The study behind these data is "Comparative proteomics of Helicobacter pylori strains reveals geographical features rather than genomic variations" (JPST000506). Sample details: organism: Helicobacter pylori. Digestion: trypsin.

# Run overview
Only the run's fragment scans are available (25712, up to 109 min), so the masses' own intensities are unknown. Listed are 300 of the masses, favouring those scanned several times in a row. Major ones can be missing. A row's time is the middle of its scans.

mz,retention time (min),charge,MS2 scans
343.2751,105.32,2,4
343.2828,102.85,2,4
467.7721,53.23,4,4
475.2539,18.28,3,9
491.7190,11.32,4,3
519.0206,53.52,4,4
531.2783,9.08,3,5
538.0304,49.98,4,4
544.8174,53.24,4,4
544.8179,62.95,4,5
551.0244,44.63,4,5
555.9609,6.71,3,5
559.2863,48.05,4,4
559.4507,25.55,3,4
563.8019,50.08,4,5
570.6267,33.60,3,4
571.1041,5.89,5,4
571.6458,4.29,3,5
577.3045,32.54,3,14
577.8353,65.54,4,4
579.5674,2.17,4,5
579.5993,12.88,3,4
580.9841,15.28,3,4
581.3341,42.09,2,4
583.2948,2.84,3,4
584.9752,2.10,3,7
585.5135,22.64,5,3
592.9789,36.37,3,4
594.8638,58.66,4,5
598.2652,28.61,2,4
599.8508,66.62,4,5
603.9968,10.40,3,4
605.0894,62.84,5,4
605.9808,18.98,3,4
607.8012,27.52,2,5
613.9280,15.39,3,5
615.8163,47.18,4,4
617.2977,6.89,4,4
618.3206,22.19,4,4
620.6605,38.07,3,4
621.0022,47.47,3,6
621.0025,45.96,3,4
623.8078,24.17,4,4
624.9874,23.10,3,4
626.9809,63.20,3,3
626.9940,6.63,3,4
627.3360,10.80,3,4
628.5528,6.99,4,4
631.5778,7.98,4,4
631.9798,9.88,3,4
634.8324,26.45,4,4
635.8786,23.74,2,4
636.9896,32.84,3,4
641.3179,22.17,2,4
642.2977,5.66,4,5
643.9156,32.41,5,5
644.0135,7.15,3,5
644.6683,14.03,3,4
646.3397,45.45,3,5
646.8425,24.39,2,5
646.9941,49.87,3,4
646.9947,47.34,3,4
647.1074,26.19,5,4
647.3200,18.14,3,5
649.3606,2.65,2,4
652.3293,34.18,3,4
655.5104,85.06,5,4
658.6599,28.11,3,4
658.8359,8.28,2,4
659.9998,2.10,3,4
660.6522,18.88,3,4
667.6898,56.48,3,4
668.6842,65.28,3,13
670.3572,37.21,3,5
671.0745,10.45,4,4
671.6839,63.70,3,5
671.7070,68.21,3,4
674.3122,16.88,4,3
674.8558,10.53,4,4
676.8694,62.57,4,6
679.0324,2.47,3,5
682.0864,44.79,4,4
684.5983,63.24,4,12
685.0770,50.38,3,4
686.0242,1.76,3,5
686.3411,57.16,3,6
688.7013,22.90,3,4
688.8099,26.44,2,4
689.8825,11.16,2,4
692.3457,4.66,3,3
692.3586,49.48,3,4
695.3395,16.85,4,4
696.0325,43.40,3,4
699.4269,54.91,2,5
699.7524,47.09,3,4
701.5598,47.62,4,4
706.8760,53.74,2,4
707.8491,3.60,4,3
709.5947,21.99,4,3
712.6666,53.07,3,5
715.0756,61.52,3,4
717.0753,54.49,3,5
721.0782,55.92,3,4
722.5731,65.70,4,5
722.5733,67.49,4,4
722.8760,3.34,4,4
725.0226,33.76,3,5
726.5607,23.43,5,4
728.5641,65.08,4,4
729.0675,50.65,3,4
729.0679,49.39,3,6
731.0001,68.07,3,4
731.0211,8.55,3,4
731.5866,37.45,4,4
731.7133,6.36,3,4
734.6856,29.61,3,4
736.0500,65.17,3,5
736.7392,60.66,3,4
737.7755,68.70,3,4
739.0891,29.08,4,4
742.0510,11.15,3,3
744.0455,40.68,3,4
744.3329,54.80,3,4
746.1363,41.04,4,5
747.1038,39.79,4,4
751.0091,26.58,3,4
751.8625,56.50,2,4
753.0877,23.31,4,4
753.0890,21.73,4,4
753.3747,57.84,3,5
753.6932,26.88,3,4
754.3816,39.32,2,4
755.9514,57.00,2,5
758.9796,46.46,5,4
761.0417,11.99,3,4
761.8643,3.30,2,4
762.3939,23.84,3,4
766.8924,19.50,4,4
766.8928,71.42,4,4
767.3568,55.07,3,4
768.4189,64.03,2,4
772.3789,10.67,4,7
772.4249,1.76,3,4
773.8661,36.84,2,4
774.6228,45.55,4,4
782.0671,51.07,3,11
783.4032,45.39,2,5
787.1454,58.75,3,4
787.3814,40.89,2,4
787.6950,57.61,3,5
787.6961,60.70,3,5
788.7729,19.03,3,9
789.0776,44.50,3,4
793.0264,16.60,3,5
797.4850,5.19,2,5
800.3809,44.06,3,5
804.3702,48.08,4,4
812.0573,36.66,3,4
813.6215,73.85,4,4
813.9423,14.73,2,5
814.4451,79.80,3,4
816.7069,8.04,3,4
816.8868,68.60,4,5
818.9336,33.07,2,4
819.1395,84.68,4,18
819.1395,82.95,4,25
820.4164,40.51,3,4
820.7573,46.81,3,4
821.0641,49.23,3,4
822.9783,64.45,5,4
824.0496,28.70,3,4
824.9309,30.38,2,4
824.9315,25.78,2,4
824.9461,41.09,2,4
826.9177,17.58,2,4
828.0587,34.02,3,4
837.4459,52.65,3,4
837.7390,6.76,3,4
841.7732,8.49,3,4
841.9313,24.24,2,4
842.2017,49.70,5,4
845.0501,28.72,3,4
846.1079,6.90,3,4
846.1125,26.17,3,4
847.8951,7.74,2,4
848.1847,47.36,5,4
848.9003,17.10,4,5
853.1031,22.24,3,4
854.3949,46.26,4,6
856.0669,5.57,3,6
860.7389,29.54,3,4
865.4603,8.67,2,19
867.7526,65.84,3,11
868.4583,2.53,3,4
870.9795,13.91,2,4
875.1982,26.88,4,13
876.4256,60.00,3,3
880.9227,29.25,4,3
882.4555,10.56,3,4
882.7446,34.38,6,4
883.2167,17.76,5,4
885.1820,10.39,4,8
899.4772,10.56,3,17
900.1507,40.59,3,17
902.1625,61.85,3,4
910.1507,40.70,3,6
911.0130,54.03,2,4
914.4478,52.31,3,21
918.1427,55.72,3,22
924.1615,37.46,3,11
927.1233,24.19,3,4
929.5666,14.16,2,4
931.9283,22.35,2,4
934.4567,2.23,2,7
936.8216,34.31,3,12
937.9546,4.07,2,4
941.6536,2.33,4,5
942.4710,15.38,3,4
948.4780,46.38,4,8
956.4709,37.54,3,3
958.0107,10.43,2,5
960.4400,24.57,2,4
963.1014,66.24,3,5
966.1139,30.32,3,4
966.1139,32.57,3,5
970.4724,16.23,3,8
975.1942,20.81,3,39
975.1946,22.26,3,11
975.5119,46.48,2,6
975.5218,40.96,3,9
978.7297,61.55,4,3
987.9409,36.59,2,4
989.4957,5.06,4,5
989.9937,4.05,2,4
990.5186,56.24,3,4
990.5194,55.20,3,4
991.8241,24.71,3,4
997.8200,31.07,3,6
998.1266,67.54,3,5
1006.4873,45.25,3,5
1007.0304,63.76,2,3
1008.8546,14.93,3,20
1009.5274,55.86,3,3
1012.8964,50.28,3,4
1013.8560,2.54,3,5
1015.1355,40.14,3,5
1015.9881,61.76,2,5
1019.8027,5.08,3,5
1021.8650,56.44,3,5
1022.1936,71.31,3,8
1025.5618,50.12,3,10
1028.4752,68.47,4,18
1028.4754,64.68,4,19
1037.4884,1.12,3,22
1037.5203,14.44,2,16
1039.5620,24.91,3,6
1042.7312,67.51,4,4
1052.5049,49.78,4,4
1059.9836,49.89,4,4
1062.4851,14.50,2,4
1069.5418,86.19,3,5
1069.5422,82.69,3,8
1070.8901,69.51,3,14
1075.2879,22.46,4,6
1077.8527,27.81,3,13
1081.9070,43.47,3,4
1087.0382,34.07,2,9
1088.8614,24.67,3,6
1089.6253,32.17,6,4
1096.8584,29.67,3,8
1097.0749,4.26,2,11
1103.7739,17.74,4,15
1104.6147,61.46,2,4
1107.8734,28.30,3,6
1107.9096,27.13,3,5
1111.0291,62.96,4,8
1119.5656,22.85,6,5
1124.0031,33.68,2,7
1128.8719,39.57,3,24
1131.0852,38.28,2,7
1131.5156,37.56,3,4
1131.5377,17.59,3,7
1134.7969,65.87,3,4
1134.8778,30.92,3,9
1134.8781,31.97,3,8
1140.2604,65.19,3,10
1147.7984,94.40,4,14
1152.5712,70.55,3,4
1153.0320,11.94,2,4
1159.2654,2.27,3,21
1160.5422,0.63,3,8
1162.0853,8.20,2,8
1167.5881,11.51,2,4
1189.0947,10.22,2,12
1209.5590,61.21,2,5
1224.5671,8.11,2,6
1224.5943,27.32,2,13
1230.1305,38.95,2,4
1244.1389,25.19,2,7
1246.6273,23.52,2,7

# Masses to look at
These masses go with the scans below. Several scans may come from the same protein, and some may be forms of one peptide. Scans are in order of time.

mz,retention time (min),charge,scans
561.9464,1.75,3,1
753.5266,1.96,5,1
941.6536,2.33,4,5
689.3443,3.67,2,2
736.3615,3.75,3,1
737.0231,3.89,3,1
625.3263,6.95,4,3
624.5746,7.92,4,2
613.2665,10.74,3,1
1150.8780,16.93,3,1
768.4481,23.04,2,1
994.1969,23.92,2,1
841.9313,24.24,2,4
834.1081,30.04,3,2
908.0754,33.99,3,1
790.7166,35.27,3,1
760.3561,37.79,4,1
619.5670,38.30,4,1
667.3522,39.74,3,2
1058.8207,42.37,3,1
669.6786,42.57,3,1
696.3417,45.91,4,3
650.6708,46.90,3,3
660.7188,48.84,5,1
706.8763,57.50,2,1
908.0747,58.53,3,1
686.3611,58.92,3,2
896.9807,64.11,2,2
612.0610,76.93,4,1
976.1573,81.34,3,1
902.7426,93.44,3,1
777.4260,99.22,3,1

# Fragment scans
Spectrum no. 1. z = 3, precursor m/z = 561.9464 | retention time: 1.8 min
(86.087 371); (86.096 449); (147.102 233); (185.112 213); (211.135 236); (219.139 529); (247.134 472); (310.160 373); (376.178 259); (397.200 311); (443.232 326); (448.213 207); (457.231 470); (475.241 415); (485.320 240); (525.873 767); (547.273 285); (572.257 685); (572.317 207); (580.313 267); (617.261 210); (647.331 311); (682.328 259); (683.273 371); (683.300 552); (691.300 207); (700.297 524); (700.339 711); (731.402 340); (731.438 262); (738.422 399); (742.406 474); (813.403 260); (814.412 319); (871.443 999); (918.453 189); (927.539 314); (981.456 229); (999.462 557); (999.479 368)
Assignments: y2 +YK 310.160, y3 +F 457.231, y4 +N(+0.98) 572.257, y5 +Q 700.339, y6 +I 813.403, y8 +GE 999.479, b2 +VF 247.134, b4 +LD 475.241, b5 +P 572.317, b7 +LG 742.406, b8 +E 871.443, y5-17 683.300, y8-18 981.456, a2 219.139, int(FLD) 376.178, int(PLGE) 397.200, imm(L/I) 86.096
Call: VFLDPLGEIQN(+0.98)FYK [98%]
Protein: a variant or close relative of Adenylate kinase (adk, A0A7K1P0V2)

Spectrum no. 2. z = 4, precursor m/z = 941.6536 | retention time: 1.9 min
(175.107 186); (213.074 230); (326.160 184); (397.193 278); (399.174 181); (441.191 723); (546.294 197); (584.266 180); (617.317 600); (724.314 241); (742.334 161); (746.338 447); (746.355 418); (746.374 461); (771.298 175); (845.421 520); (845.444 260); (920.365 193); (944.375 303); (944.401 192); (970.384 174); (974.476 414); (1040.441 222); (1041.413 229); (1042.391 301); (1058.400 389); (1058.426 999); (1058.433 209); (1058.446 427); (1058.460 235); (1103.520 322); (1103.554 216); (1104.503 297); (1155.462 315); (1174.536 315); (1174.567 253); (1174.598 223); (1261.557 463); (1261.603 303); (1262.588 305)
Assignments: y4 546.294, y5 +A 617.317, y6 +E 746.374, y7 +V 845.444, y8 +E 974.476, y9 +E 1103.520, y10 +A 1174.567, y11 +S 1261.603, b6 584.266, b8 +SA 742.334, b10 +SD 944.401, b11 +N 1058.433, b12 +P 1155.462, b8-18 724.314, b11-18 1040.441, b11-17 1041.413, int(PDLD) 441.191, y11 13C 1262.588
Call: APTAENSASDNPLADEPDLDYANMSAEEVEAEIER [90%]
Protein: a variant or close relative of Sensor histidine kinase CheAY (cheAY, O25153)

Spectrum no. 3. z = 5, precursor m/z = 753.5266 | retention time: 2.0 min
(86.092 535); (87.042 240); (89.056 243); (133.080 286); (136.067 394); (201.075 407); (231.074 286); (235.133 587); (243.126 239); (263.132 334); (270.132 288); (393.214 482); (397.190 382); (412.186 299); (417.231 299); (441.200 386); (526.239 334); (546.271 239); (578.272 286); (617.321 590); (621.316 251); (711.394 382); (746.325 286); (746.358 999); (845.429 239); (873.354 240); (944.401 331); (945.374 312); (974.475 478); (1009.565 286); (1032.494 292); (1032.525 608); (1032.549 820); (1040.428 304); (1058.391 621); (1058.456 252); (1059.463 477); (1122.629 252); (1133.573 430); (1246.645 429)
The same neutral mass as scan 2, in a different charge state and at about the same time. Shared peaks include scan 2's b10, b11, y5, y6, y7 and y8.
Assignments: y3 +IER 417.231, y4 +E 546.271, y5 +A 617.321, y6 +E 746.358, y7 +V 845.429, y8 +E 974.475, b3 +APT 270.132, b10 944.401, b11 +N 1058.456, b11-18 1040.428, int(PDLD) 441.200, int(PLADE) 526.239
Call: APTAENSASDNPLADEPDLDYANMSAEEVEAEIER [60%]
Protein: a variant or close relative of Sensor histidine kinase CheAY (cheAY, O25153), if the peptide is right

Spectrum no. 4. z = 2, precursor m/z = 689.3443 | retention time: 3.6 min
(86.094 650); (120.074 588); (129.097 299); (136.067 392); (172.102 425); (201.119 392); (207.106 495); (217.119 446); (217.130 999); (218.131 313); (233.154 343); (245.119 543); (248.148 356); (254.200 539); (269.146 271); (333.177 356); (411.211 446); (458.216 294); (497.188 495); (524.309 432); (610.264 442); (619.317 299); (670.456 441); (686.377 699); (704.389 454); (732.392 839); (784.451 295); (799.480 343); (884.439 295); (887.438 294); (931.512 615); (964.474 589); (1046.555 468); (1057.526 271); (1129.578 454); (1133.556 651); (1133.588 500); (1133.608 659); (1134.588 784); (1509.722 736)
Assignments: y3 +YTK 411.211, y4 +L 524.309, y6 +FI 784.451, y7 +F 931.512, y8 +D 1046.555, y9 +S 1133.588, a2 217.130, imm(L/I) 86.094, a2 13C 218.131
Call: MLSDFFILYTK [99%]
Protein: DNA 3'-5' helicase (F7218_06520, A0A7K1P1N3)

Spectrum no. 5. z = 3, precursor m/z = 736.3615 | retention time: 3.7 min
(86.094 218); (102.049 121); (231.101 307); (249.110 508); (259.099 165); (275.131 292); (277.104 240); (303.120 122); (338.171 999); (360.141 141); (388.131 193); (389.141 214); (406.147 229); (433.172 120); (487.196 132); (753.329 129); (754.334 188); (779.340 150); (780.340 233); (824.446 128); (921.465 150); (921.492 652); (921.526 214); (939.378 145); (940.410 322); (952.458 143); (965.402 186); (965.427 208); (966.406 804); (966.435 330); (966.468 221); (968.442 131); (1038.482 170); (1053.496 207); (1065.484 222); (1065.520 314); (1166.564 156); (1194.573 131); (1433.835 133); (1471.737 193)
Assignments: nothing assigned
Call: unknown

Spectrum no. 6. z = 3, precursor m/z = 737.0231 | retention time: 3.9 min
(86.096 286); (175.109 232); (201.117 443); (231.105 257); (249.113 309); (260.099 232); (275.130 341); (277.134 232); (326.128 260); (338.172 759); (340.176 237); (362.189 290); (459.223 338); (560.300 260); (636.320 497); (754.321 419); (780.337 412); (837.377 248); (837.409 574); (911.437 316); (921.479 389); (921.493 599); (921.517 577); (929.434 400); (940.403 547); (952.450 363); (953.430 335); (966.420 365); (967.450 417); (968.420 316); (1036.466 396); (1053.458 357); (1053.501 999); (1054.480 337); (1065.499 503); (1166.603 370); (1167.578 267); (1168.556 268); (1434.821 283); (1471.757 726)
Assignments: y2 +YR 338.172, y5 +GLQ 636.320, y6^2 +S 362.189, y7 +N 837.409, y8 +D 952.450, y9 +T 1053.501, y10 +I 1166.603, b10 929.434, y9-17 1036.466, b3-18 326.128, b10-18 911.437, a2 201.117, imm(L/I) 86.096
Call: EVDVLGGAMGIITDNSGLQYR selected as M+1 [90%]
Protein: tRNA uridine 5-carboxymethylaminomethyl modification enzyme MnmG (mnmG, A0A7K1NYV0)

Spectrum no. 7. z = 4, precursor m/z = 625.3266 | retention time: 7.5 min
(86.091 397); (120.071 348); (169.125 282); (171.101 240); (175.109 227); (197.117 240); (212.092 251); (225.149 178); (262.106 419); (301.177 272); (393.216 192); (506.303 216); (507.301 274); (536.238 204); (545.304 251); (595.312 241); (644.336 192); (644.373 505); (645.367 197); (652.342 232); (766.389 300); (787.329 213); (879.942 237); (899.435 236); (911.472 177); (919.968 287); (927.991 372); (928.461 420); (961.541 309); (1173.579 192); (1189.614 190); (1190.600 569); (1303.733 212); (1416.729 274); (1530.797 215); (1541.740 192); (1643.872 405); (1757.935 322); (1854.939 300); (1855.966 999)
Assignments: y3 +AFR 393.216, y3^2 197.117, y4 +L 506.303, y10 1190.600, y11 +L 1303.733, y11^2 652.342, y12 +L 1416.729, b16 1854.939, b16^2 927.991, y10-17 1173.579, b11-18^2 645.367, a2 169.125, y4 13C 507.301, b16 13C 1855.966
Call: VPVIYEENHLLPM(+15.99)GFVHLAFR selected as M+1 [55%]; VPVIYEEN(+0.98)HLLPM(+15.99)GFVHLAFR [10%]
Protein: a variant or close relative of Insulinase family protein (HG562_03620, A0AAE7TSN3), if the peptide is right

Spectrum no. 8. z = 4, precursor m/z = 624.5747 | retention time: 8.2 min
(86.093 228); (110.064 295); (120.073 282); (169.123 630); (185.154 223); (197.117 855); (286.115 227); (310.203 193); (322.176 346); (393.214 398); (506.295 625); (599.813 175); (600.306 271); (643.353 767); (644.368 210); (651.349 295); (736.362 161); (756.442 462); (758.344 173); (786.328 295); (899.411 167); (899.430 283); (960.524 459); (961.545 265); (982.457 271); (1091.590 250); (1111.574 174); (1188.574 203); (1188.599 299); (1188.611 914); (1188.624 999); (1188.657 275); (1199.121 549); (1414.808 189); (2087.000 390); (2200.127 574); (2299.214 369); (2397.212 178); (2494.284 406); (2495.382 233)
Assignments: y2 +FR 322.176, y3 +A 393.214, y3^2 197.117, y4 +L 506.295, y5 +H 643.353, y6 +I 756.442, y8 +GF 960.524, y9 +M 1091.590, y10 +P 1188.624, y11^2 +L 651.349, y12 +L 1414.808, y17 2087.000, y18 +I 2200.127, y19 +V 2299.214, y20^4 +P 599.813, int(PMG) 286.115, int(PVI) 310.203, imm(L/I) 86.093
Call: VPVIYEENHLLPMGFIHLAFR [99%]
Protein: Insulinase family protein (HG562_03620, A0AAE7TSN3)

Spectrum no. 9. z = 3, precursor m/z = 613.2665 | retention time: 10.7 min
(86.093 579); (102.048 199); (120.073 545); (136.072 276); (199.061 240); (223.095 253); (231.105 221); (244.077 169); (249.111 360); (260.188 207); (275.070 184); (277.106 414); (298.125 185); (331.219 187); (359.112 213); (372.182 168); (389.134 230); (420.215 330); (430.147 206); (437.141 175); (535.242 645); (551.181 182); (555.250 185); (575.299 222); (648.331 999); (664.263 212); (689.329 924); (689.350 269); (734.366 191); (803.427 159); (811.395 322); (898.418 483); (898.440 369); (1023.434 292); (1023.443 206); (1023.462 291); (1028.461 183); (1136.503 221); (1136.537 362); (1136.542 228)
Assignments: y2 +IK 260.188, y3 +C(+57.02) 420.215, y4 +D 535.242, y5 +L 648.331, y6 +Y 811.395, y7 +S 898.440, b2 +EF 277.106, b5 +INC(+57.02) 664.263, b3-18 372.182, a2 249.111, int(C(+57.02)FE) 437.141, int(NC(+57.02)FE) 551.181, imm(L/I) 86.093, imm(Y) 136.072
Call: EFINC(+57.02)FESYLDC(+57.02)IK [99%]
Protein: Toprim domain-containing protein (C2842_05555, A0AAC8N181)

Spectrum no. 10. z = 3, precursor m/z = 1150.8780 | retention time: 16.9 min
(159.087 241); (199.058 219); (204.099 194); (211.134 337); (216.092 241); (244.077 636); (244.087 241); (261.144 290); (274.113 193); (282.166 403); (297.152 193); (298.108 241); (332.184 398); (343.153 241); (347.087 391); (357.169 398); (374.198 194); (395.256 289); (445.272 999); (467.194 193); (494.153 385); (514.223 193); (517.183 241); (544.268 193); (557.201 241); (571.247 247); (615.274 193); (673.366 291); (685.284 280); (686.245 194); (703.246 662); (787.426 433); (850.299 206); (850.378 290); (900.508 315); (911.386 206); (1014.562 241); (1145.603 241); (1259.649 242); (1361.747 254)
Assignments: y2 +NK 261.144, y3 +A 332.184, y4 +I 445.272, y6 +EV 673.366, y7 +N 787.426, y8 +L 900.508, y9 +N 1014.562, y10 +M 1145.603, y11 +N 1259.649, b5-18 557.201, b6-18 686.245, int(NEV) 343.153, int(LNE) 357.169
Call: GELC(+57.02)DEFPLAIWQTGSGTQTNMNLNEVIANK [90%]
Protein: a variant or close relative of Fumarate hydratase class II (fumC, O25883)

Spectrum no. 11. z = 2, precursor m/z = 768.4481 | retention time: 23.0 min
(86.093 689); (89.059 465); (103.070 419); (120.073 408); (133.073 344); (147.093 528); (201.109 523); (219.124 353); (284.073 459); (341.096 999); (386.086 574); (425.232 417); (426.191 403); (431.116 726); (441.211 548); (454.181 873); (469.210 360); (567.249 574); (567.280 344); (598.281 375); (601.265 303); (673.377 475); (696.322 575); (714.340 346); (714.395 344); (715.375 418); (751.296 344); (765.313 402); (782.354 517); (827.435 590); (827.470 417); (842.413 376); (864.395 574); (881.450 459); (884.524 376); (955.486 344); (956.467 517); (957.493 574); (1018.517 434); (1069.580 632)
Assignments: nothing assigned
Call: unidentified

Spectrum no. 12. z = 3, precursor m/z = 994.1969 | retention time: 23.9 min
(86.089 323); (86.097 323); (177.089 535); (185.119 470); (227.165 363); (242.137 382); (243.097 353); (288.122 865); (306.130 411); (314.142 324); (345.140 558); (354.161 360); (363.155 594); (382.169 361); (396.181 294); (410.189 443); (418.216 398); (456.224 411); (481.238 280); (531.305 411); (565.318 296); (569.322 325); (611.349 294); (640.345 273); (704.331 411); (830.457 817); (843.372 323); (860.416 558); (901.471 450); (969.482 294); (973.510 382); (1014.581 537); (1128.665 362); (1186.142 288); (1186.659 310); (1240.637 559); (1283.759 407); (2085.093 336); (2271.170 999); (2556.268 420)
Assignments: y7 969.482, y10 +ATV 1240.637, y18 2085.093, y20 +SV 2271.170, b2 +IA 185.119, b6 611.349, imm(L/I) 86.097
Call: IALQNAVSVSSLLLTTEATVH(+57.02)EIKEEK [20%]; IALQNAVSVSSLLLTTEATVHEIKE(+57.02)EK [5%]; IALQNAVSVSSLLLTTEATVHE(+57.02)IKEEK [5%]; IALQNAVSVSSLLLTTEATVHEIKEE(+57.02)K [5%]
Protein: Chaperonin GroEL (groEL, P42383), if the peptide is right

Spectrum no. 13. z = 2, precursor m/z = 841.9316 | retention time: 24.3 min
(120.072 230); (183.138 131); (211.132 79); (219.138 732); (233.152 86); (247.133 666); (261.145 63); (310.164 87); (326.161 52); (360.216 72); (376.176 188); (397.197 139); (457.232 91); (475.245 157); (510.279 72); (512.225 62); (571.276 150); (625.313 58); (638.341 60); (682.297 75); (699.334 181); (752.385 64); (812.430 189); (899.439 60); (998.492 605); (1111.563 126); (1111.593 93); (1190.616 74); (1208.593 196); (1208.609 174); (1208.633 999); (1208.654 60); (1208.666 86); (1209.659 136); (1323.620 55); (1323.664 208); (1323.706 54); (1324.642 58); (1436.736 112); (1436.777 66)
Compared with scan 1, this peptide measures about 0.97 Da lighter. Shared peaks include that scan's b4 and y3. Shifted by that mass: that scan's y4 to 571.276, y6 to 812.430, y8 to 998.492.
Assignments: y3 +FYK 457.232, y4 +N 571.276, y5 +Q 699.334, y6 +I 812.430, y8 +GE 998.492, y9 +L 1111.593, y10 +P 1208.633, y11 +D 1323.664, y12 +L 1436.736, b3 +VFL 360.216, b4 +D 475.245, y5-17 682.297, y10-18 1190.616, b11-17 1209.659, int(PLGEIQ) 638.341
Call: VFLDPLGEIQNFYK [99%]
Protein: a variant or close relative of Adenylate kinase (adk, A0A7K1P0V2)

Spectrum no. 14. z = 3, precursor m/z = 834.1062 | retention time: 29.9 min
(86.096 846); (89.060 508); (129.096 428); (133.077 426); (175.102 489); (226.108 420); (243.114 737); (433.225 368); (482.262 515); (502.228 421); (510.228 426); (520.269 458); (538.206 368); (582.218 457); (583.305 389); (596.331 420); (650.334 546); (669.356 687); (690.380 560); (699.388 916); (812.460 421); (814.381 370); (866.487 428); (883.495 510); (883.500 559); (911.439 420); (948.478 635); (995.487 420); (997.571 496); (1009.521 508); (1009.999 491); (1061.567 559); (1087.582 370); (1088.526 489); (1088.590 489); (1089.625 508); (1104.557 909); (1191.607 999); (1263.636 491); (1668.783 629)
Assignments: y4 520.269, y6 +GL 690.380, y10 1104.557, y11 +S 1191.607, b6 669.356, b8 +IT 883.500, b4-17 482.262, b8-17 866.487, imm(L/I) 86.096
Call: C(+57.02)LKPLGITLLEASN(+0.98)GLEGLEMLK [80%]
Protein: a variant or close relative of Sensor histidine kinase CheAY (cheAY, O25153), if the peptide is right

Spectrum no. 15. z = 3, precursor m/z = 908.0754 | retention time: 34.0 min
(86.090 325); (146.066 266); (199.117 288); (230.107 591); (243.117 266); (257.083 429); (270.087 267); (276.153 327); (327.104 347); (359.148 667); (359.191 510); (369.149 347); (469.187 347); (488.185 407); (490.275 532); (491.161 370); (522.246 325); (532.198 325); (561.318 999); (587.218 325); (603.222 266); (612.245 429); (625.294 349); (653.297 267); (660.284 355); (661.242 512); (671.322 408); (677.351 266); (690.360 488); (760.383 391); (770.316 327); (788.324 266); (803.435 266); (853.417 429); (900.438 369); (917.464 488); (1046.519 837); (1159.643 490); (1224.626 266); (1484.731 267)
Assignments: y4 490.275, y5 +A 561.318, y6 +E 690.360, y7 +L 803.435, y8 +N 917.464, y9 +E 1046.519, b4 532.198, b5 +E 661.242, y3-18 359.191, y8-17 900.438, y14-18 1484.731, b2-18 257.083, a1 146.066, int(TQE) 359.148, int(TQEE) 488.185
Call: (+42.01)-MTQEELDALM(+15.99)NGGDLENLEALETK [90%]
Protein: a variant or close relative of Chemotaxis protein (HG562_00790, A0AAE7PHN8)

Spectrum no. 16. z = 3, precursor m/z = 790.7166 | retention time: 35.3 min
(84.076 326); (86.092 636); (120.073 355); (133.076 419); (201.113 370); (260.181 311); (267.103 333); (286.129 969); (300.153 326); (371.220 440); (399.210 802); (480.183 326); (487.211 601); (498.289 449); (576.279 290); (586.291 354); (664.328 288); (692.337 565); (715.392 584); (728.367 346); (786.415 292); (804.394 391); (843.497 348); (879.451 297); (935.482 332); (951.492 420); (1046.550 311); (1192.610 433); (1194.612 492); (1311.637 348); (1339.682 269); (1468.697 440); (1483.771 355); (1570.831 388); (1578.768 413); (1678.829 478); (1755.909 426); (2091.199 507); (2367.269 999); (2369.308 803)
Assignments: y5 576.279, y7 +DI 804.394, y8 +F 951.492, y10 +LQ 1192.610, y11 +M(+15.99) 1339.682, y12 +E 1468.697, y14 +PI 1678.829, b4 480.183, b6 +IV 692.337, y7-18 786.415, a2 267.103, int(PIEM(+15.99)) 487.211, int(PIEM(+15.99)LQ) 728.367
Call: MYQGIVPIEM(+15.99)LQFDISNLKD [90%]
Protein: Lipoprotein (F7218_05150, A0A7K1P0Z7)

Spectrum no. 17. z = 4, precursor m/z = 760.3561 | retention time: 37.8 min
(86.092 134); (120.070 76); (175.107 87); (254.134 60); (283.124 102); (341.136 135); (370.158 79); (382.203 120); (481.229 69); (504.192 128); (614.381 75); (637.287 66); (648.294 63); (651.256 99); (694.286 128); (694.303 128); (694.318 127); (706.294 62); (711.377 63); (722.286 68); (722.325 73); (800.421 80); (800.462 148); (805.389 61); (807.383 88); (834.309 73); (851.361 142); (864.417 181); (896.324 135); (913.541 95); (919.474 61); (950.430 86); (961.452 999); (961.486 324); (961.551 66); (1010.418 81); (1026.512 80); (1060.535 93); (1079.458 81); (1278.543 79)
Assignments: y5 637.287, y6 +G 694.318, y7 +I 807.383, y8 +G 864.417, y9 +P 961.486, y9^2 481.229, y10 +V 1060.535, b3 +PEN 341.136, b4 +Y 504.192, b5 +F 651.256, b6 +A 722.325, b7 +E 851.361, b8 +V 950.430, b9 +E 1079.458, b11 +QA 1278.543, y3-17 370.158, b7-17 834.309, int(PANV) 382.203
Call: PENYFAEVEQAAFTPANVVPGIGYSPDR [99%]
Protein: Catalase (F7218_07010, A0A7K1P2A7)

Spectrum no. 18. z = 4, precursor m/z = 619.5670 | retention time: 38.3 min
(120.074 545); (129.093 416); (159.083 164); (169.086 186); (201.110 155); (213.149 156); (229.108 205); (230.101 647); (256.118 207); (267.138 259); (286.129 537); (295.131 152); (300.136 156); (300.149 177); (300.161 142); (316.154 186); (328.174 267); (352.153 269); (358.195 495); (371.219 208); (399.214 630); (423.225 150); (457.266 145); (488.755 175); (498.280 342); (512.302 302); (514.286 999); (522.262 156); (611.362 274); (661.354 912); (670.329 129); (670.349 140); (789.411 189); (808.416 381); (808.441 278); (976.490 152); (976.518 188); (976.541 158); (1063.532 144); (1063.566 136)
Assignments: y7 789.411, b6 670.349, y6-17^2 358.195
Call: ERLPSSIDFNDLVSIGTEELIK [60%]
Protein: RNA polymerase sigma factor FliA (HK440_02960, A0AAE7ANX7), if the peptide is right

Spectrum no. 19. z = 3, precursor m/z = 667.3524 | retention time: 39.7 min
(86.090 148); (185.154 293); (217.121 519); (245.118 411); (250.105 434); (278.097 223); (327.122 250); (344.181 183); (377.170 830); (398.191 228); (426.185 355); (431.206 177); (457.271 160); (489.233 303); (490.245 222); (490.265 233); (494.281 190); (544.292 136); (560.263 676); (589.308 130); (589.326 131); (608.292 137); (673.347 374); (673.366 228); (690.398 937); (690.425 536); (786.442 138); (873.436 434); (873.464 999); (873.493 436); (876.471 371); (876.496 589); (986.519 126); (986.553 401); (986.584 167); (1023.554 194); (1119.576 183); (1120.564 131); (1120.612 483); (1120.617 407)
Assignments: y4 489.233, y4^2 245.118, y5 +A 560.263, y6 +L 673.366, y7 +L 786.442, y8 +S 873.493, y9 +I 986.553, b3 +NYV 377.170, b4 +L 490.265, b5 +V 589.326, int(PDN) 327.122
Call: NYVLVPDNVISLLAENAR [99%]
Protein: UPF0763 protein HP_0664 (HP_0664, P64663)
Probable second peptide in the scan: VIPFWPVFLSK (2+, m/z 666.88): b4 457.271, y7 876.496, y8 1023.554, y9 1120.612

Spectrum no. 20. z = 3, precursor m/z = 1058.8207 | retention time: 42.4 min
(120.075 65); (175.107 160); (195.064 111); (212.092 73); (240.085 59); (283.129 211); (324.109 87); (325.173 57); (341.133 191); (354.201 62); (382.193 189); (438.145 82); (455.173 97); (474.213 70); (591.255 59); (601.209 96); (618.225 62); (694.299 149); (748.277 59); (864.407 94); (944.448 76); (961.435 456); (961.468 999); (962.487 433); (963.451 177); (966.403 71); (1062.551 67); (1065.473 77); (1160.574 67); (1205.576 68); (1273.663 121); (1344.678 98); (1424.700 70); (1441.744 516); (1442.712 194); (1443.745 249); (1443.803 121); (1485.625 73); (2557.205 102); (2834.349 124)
Assignments: y4 474.213, y6 +GY 694.299, y8 +GI 864.407, y9 +P 961.468, y12 +NVV 1273.663, y13 +A 1344.678, y14 +P 1441.744, y23^2 1205.576, y24 +F 2557.205, y26 +NY 2834.349, b3 +NPE 341.133, b4 +N 455.173, b5 +Y 618.225, b13 1485.625, y9-17 944.448, y14-17 1424.700, b3-17 324.109, b4-17 438.145, b5-17 601.209, b6-17 748.277, y9 13C 962.487
Call: NPENYFAEVEQAAFTPANVVPGIGYSPDR with a sodium ion in place of a proton (+21.982 Da); the site is not settled [40%]
Protein: Catalase (F7218_07010, A0A7K1P2A7), if the peptide is right

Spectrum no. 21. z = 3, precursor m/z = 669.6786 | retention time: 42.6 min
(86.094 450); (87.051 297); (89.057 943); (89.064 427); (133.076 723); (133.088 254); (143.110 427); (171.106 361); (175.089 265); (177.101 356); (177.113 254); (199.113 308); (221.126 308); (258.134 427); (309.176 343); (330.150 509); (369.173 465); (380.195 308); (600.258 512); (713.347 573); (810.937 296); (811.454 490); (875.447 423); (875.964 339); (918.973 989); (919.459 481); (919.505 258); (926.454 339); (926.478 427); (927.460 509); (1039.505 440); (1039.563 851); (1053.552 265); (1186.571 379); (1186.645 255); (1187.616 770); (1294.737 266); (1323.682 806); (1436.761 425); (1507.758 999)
Assignments: y4 600.258, y5 +L 713.347, y8 +GGV 926.454, y9 +L 1039.563, y10 +F 1186.645, y11 +H 1323.682, y12 +L 1436.761, y13 +A 1507.758, y14^2 +L 810.937, y15^2 +E 875.447, y16^2 +S 918.973, b2 +GL 171.106, b3 +S 258.134, b13 1294.737, b4-18 369.173, imm(L/I) 86.094, y16^2 13C 919.459
Call: GLSELALHFLGGVLC(+57.02)H(+57.02)AR [70%]
Protein: a variant or close relative of Glutamine synthetase (glnA, P94845), if the peptide is right

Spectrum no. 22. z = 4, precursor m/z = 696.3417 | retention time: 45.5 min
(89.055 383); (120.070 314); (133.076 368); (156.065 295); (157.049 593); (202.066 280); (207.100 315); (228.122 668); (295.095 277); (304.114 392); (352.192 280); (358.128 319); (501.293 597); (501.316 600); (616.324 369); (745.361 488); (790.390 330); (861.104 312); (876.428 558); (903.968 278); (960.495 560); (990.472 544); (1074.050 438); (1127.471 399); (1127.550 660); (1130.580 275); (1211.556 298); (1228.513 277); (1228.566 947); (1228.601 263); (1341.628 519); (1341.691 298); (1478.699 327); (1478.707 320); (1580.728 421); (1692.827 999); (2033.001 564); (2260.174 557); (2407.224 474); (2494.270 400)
Assignments: y4 501.316, y5 +D 616.324, y6 +E 745.361, y7 +M 876.428, y8 +N 990.472, y9 +H 1127.550, y10 +T 1228.566, y11 +L 1341.628, y12 +H 1478.707, y13^2 +T 790.390, y14 +L 1692.827, y16^2 +NI 960.495, y17 +L 2033.001, y18^2 +N 1074.050, y19 +L 2260.174, y19^2 1130.580, y20 +F 2407.224, y22^3 +SS 861.104, b22 2494.270, y10-17 1211.556, b4-18 358.128, int(LTH) 352.192
Call: (+57.02)-GSSSFLNLNILTHLTHNMEDVLNR [35%]
Protein: Sensor histidine kinase CheAY (cheAY, O25153), if the peptide is right

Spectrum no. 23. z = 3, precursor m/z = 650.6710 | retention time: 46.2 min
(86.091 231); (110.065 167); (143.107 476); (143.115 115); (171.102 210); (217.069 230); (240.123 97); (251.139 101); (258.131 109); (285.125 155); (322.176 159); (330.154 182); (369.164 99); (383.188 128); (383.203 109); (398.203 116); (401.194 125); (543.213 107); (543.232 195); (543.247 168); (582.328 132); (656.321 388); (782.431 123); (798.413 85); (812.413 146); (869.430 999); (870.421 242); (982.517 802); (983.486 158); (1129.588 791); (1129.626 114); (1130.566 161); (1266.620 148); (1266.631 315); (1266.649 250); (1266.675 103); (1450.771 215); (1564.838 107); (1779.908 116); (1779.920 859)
Assignments: y3 +HAR 383.203, y4 +C(+57.02) 543.247, y5 +L 656.321, y7 +GV 812.413, y8 +G 869.430, y9 +L 982.517, y10 +F 1129.588, y11 +H 1266.649, y13 +AL 1450.771, y14^2 +L 782.431, y16 +SE 1779.920, y7-17^2 398.203, b4-18 369.164, a2 143.115, int(SELA) 401.194, y8 13C 870.421
Call: GLSELALHFLGGVLC(+57.02)HAR [99%]
Protein: a variant or close relative of Glutamine synthetase (glnA, P94845)

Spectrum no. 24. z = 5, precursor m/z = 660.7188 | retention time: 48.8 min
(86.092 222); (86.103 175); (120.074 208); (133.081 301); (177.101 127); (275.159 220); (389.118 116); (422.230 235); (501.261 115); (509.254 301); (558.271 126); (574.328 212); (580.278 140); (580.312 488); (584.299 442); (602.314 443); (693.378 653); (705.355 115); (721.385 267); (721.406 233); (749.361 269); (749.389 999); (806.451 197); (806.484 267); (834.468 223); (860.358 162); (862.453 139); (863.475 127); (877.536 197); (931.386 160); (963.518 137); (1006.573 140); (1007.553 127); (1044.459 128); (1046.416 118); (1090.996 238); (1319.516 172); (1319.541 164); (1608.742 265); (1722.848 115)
Assignments: y3 +GAK 275.159, y4 +F 422.230, y5 +S 509.254, y6 +A 580.312, y7 +I 693.378, y8 +L 806.484, y9 +A 877.536, y10 +E 1006.573, b5 501.261, b6 +T 602.314, b7 +F 749.389, b8 +I 862.453, b9 +T 963.518, b15 1608.742, b21^2 1090.996, b2-17^2 120.074, b6-18 584.299, a6 574.328, a7 721.385, a8 834.468
Call: RVSSATFITGDDDKDLASADDIEALIASFGAK [90%]
Protein: a variant or close relative of Chemotaxis protein (HG562_00790, A0AAE7PHN8)

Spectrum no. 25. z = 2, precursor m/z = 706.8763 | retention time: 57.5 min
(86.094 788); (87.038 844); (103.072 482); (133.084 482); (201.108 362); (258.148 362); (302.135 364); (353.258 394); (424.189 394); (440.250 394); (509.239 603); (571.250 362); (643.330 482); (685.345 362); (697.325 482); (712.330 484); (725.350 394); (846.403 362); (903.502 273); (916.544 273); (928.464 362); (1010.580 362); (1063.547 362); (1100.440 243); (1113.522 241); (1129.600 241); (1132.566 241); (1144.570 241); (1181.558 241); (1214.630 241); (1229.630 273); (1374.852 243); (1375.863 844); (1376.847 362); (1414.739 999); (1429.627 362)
Assignments: nothing assigned
Call: unassigned

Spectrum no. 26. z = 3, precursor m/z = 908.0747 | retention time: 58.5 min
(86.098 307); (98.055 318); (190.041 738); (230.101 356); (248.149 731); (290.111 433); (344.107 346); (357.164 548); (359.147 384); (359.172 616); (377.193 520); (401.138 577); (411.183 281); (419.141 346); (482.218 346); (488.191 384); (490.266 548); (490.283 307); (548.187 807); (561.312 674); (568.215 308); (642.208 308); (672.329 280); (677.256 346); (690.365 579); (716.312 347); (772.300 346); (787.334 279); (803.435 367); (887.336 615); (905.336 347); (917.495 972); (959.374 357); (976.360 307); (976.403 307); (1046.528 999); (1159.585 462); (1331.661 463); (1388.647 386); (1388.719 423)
The same precursor as scan 15, but 25 min later. A modification may sit on another residue here, which would move the fragments between the two sites. Recurring here: scan 15's y4, y5, y6, y7 and y9.
Assignments: y2 +TK 248.149, y3 +E 377.193, y4 +L 490.283, y5 +A 561.312, y6 +E 690.365, y7 +L 803.435, y8 +N 917.495, y9 +E 1046.528, y10 +L 1159.585, y12 +GD 1331.661, y13 +G 1388.719, b3 +(+42.01)-M(+15.99)TQ 419.141, b4 +E 548.187, b5 +E 677.256, b7 +LD 905.336, b8 +A 976.403, y6-18 672.329, b3-18 401.138, b6-18 772.300, b7-18 887.336, b8-17 959.374, int(LMN) 359.172, int(TQEE) 488.191, imm(L/I) 86.098
Call: (+42.01)-M(+15.99)TQEELDALMNGGDLENLEALETK [99%]
Protein: a variant or close relative of Chemotaxis protein (HG562_00790, A0AAE7PHN8)

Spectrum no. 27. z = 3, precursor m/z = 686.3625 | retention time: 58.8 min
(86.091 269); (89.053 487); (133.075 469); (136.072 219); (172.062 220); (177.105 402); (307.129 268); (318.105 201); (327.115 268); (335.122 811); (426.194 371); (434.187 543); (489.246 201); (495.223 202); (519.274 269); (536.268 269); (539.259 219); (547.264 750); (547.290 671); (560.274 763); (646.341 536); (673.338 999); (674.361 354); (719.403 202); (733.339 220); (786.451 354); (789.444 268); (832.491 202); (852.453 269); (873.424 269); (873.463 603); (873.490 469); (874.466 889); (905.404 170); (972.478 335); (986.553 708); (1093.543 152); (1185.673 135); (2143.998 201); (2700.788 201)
Compared with scan 19, the neutral mass is about 57.03 Da heavier. The peaks in common include scan 19's y5, y7, y8 and y9. Shifted by that mass: that scan's b4 to 547.290, b5 to 646.341.
Assignments: y4 489.246, y5 +A 560.274, y6 +L 673.338, y7 +L 786.451, y8 +S 873.490, y9 +I 986.553, b2 +(+57.02)-NY 335.122, b3 +V 434.187, b4 +L 547.290, b5 +V 646.341, b8 +PDN 972.478, b2-17 318.105, a2 307.129, int(VPDN) 426.194, imm(Y) 136.072
Call: (+57.02)-NYVLVPDNVISLLAENAR [70%]
Protein: UPF0763 protein HP_0664 (HP_0664, P64663), if the peptide is right

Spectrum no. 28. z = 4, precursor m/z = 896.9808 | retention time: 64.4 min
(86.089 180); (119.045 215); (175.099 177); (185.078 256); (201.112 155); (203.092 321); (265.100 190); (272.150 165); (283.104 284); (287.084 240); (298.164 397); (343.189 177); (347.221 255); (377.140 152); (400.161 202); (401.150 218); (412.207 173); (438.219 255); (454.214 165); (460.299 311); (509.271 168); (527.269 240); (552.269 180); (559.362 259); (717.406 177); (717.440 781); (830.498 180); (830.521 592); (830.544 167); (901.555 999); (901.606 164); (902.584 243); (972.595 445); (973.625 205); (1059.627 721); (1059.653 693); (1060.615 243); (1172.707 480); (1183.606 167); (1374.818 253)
Assignments: y3 +SLK 347.221, y4 +L 460.299, y5 +V 559.362, y7 +SA 717.440, y8 +I 830.544, y9 +A 901.555, y10 +A 972.595, y11 +S 1059.653, y12 +L 1172.707, y14 +TT 1374.818, y25^3 830.498, int(LSAA) 343.189
Call: FNRTKPHVN(+0.98)IGTIGHVDHGKTTLSAAISAVLSLK selected as M+1 [40%]; FN(+0.98)RTKPHVNIGTIGHVDHGKTTLSAAISAVLSLK selected as M+1 [30%]; FNRTKPHVNIGTIGHVDHGKTTLSAAISAVLSLK selected as M+2 [20%]
Protein: Elongation factor Tu (tuf, P56003)

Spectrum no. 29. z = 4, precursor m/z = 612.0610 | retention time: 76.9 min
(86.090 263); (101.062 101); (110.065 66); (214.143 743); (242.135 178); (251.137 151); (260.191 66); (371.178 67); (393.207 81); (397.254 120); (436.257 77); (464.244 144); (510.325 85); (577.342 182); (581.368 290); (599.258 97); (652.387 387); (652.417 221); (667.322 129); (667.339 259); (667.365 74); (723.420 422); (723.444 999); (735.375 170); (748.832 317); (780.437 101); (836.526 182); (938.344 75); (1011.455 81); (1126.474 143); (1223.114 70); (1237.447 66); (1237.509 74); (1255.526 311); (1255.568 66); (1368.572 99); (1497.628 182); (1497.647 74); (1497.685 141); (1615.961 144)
Assignments: y2 +LK 260.191, y3 +H 397.254, y4 +L 510.325, y5 +A 581.368, y6 +A 652.417, y7 +A 723.444, y8 +I 836.526, y15 1615.961, y20^3 735.375, b3 +(+57.02)-ALE 371.178, b10^2 599.258, b13^2 +IAD 748.832, parent^2 1223.114, int(PNRIAD) 667.339
Call: (+57.02)-ALEDNDDPNRIADLIAAALHLK [35%]
Protein: Lon protease (lon, P55995), if the peptide is right

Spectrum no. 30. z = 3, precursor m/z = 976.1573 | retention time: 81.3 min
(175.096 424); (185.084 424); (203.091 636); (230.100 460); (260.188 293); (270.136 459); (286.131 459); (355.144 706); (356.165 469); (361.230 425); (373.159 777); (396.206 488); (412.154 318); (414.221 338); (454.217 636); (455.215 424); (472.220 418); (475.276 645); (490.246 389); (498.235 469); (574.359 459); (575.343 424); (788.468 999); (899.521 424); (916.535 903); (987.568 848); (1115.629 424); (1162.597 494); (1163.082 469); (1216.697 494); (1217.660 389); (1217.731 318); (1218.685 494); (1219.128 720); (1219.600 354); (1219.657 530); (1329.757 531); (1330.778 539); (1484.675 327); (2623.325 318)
Assignments: y2 +LK 260.188, y3 +T 361.230, y4 +N 475.276, y5 +V 574.359, y7 +TI 788.468, y8 +Q 916.535, y9 +A 987.568, y10 +Q 1115.629, y11 +T 1216.697, y12 +L 1329.757, y21^2 1162.597, y22^2 +I 1219.128, y24 +SV 2623.325, b5 490.246, b14 1484.675, y8-17 899.521, b2-18 185.084, b3-18 286.131, b4-18 373.159, b5-18 472.220, y21^2 13C 1163.082, y12 13C 1330.778
Call: TTTSVIDTTNDAQNLLTQAQTIVNTLK + a sodium ion in place of a proton (+21.982 Da) (site open) [90%]
Protein: HopQ (hopQ, Q3KRX2)

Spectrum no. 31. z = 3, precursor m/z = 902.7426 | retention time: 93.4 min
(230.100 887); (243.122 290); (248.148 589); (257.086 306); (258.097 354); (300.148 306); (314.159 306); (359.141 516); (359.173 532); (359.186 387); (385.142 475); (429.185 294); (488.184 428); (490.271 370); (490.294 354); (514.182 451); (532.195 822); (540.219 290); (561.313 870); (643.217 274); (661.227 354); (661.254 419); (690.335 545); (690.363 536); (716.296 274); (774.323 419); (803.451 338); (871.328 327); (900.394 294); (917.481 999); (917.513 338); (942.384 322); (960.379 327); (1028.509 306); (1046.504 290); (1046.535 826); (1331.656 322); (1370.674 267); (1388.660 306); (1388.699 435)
Compared with scan 26, the neutral mass is about 16.00 Da lighter. Recurring here: that scan's y4, y5, y6, y7, y8, y9, y12 and y13. Moved by the same mass: scan 26's b4 to 532.195, b5 to 661.254.
Assignments: y4 490.294, y5 +A 561.313, y6 +E 690.363, y7 +L 803.451, y8 +N 917.481, y9 +E 1046.535, y12 +GDL 1331.656, y13 +G 1388.699, b4 532.195, b5 +E 661.254, b6 +L 774.323, b8 +DA 960.379, y3-18 359.186, y9-18 1028.509, y13-18 1370.674, b2-18 257.086, b3-18 385.142, b4-18 514.182, b5-18 643.217, b7-18 871.328, b8-18 942.384, int(LDA) 300.148, int(LMN) 359.173
Call: (+42.01)-MTQEELDALMNGGDLENLEALETK [99%]
Protein: a variant or close relative of Chemotaxis protein (HG562_00790, A0AAE7PHN8)

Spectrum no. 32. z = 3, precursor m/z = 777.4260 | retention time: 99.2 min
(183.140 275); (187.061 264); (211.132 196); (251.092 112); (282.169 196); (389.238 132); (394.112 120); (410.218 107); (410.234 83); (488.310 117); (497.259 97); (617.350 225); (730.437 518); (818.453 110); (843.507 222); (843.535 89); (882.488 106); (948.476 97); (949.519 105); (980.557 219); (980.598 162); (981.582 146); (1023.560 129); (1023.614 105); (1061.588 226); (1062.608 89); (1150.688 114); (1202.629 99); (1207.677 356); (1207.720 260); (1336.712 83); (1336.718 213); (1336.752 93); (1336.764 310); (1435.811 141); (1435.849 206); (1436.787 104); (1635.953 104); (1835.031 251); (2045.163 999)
Assignments: y3 +TLR 389.238, y4 +V 488.310, y5 +E 617.350, y6 +I 730.437, y7 +I 843.535, y8 +H 980.598, y10 +GI 1150.688, y11 +G 1207.720, y12 +E 1336.764, y13 +V 1435.811, y15 +SL 1635.953, y15^2 818.453, y16^2 +Q 882.488, y17 +A 1835.031, y19 +PL 2045.163, int(PLAQ) 410.234
Call: DAVPLAQSLVEGGIHIIEVTLR [99%]
Protein: a variant or close relative of 2-dehydro-3-deoxy-phosphogluconate aldolase (B0X64_02050, A0A2A6YNB6)

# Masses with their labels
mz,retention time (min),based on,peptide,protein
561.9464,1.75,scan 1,VFLDPLGEIQN(+0.98)FYK,a variant or close relative of adk
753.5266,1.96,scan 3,APTAENSASDNPLADEPDLDYANMSAEEVEAEIER (uncertain),"a variant or close relative of cheAY, if the peptide is right"
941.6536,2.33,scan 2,APTAENSASDNPLADEPDLDYANMSAEEVEAEIER,a variant or close relative of cheAY
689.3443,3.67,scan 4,MLSDFFILYTK,DNA 3'-5' helicase (A0A7K1P1N3)
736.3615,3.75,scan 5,not assigned,-
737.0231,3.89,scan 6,EVDVLGGAMGIITDNSGLQYR selected as M+1,mnmG
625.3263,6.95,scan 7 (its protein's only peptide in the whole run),VPVIYEENHLLPM(+15.99)GFVHLAFR selected as M+1 (uncertain),"a variant or close relative of Insulinase family protein (A0AAE7TSN3), if the peptide is right (rests on one peptide)"
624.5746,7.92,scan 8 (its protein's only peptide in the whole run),VPVIYEENHLLPMGFIHLAFR,Insulinase family protein (A0AAE7TSN3) (rests on one peptide)
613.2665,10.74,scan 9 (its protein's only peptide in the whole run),EFINC(+57.02)FESYLDC(+57.02)IK,Toprim domain-containing protein (A0AAC8N181) (rests on one peptide)
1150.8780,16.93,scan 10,GELC(+57.02)DEFPLAIWQTGSGTQTNMNLNEVIANK,a variant or close relative of fumC
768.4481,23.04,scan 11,not assigned,-
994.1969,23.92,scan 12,IALQNAVSVSSLLLTTEATVH(+57.02)EIKEEK (only a guess),"groEL, if the peptide is right"
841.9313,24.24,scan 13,VFLDPLGEIQNFYK,a variant or close relative of adk
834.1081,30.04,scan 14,C(+57.02)LKPLGITLLEASN(+0.98)GLEGLEMLK (uncertain),"a variant or close relative of cheAY, if the peptide is right"
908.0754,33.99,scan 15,(+42.01)-MTQEELDALM(+15.99)NGGDLENLEALETK,a variant or close relative of Chemotaxis protein (A0AAE7PHN8)
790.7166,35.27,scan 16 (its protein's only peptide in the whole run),MYQGIVPIEM(+15.99)LQFDISNLKD,Lipoprotein (A0A7K1P0Z7) (rests on one peptide)
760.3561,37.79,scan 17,PENYFAEVEQAAFTPANVVPGIGYSPDR,Catalase (A0A7K1P2A7)
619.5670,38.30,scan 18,ERLPSSIDFNDLVSIGTEELIK (uncertain),"RNA polymerase sigma factor FliA (A0AAE7ANX7), if the peptide is right"
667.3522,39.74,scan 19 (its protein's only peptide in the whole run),NYVLVPDNVISLLAENAR,HP_0664 (rests on one peptide)
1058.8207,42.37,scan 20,NPENYFAEVEQAAFTPANVVPGIGYSPDR + a sodium ion in place of a proton (+21.982 Da) (site open) (only a guess),"Catalase (A0A7K1P2A7), if the peptide is right"
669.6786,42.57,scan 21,GLSELALHFLGGVLC(+57.02)H(+57.02)AR (uncertain),"a variant or close relative of glnA, if the peptide is right"
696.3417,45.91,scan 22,(+57.02)-GSSSFLNLNILTHLTHNMEDVLNR (only a guess),"cheAY, if the peptide is right"
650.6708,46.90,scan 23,GLSELALHFLGGVLC(+57.02)HAR,a variant or close relative of glnA
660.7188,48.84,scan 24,RVSSATFITGDDDKDLASADDIEALIASFGAK,a variant or close relative of Chemotaxis protein (A0AAE7PHN8)
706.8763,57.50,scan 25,not assigned,-
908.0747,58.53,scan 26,(+42.01)-M(+15.99)TQEELDALMNGGDLENLEALETK,a variant or close relative of Chemotaxis protein (A0AAE7PHN8)
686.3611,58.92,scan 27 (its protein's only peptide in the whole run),(+57.02)-NYVLVPDNVISLLAENAR (uncertain),"HP_0664, if the peptide is right (rests on one peptide)"
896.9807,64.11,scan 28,FNRTKPHVN(+0.98)IGTIGHVDHGKTTLSAAISAVLSLK selected as M+1 (uncertain),tuf
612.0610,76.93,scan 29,(+57.02)-ALEDNDDPNRIADLIAAALHLK (only a guess),"lon, if the peptide is right"
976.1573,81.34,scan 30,TTTSVIDTTNDAQNLLTQAQTIVNTLK + a sodium ion in place of a proton (+21.982 Da) (site open),hopQ
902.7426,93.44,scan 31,(+42.01)-MTQEELDALMNGGDLENLEALETK,a variant or close relative of Chemotaxis protein (A0AAE7PHN8)
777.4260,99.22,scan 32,DAVPLAQSLVEGGIHIIEVTLR,a variant or close relative of 2-dehydro-3-deoxy-phosphogluconate aldolase (A0A2A6YNB6)

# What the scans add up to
- Scans 15, 24, 26 and 31: 2 peptides of Chemotaxis protein (HG562_00790, A0AAE7PHN8) or of its close relatives.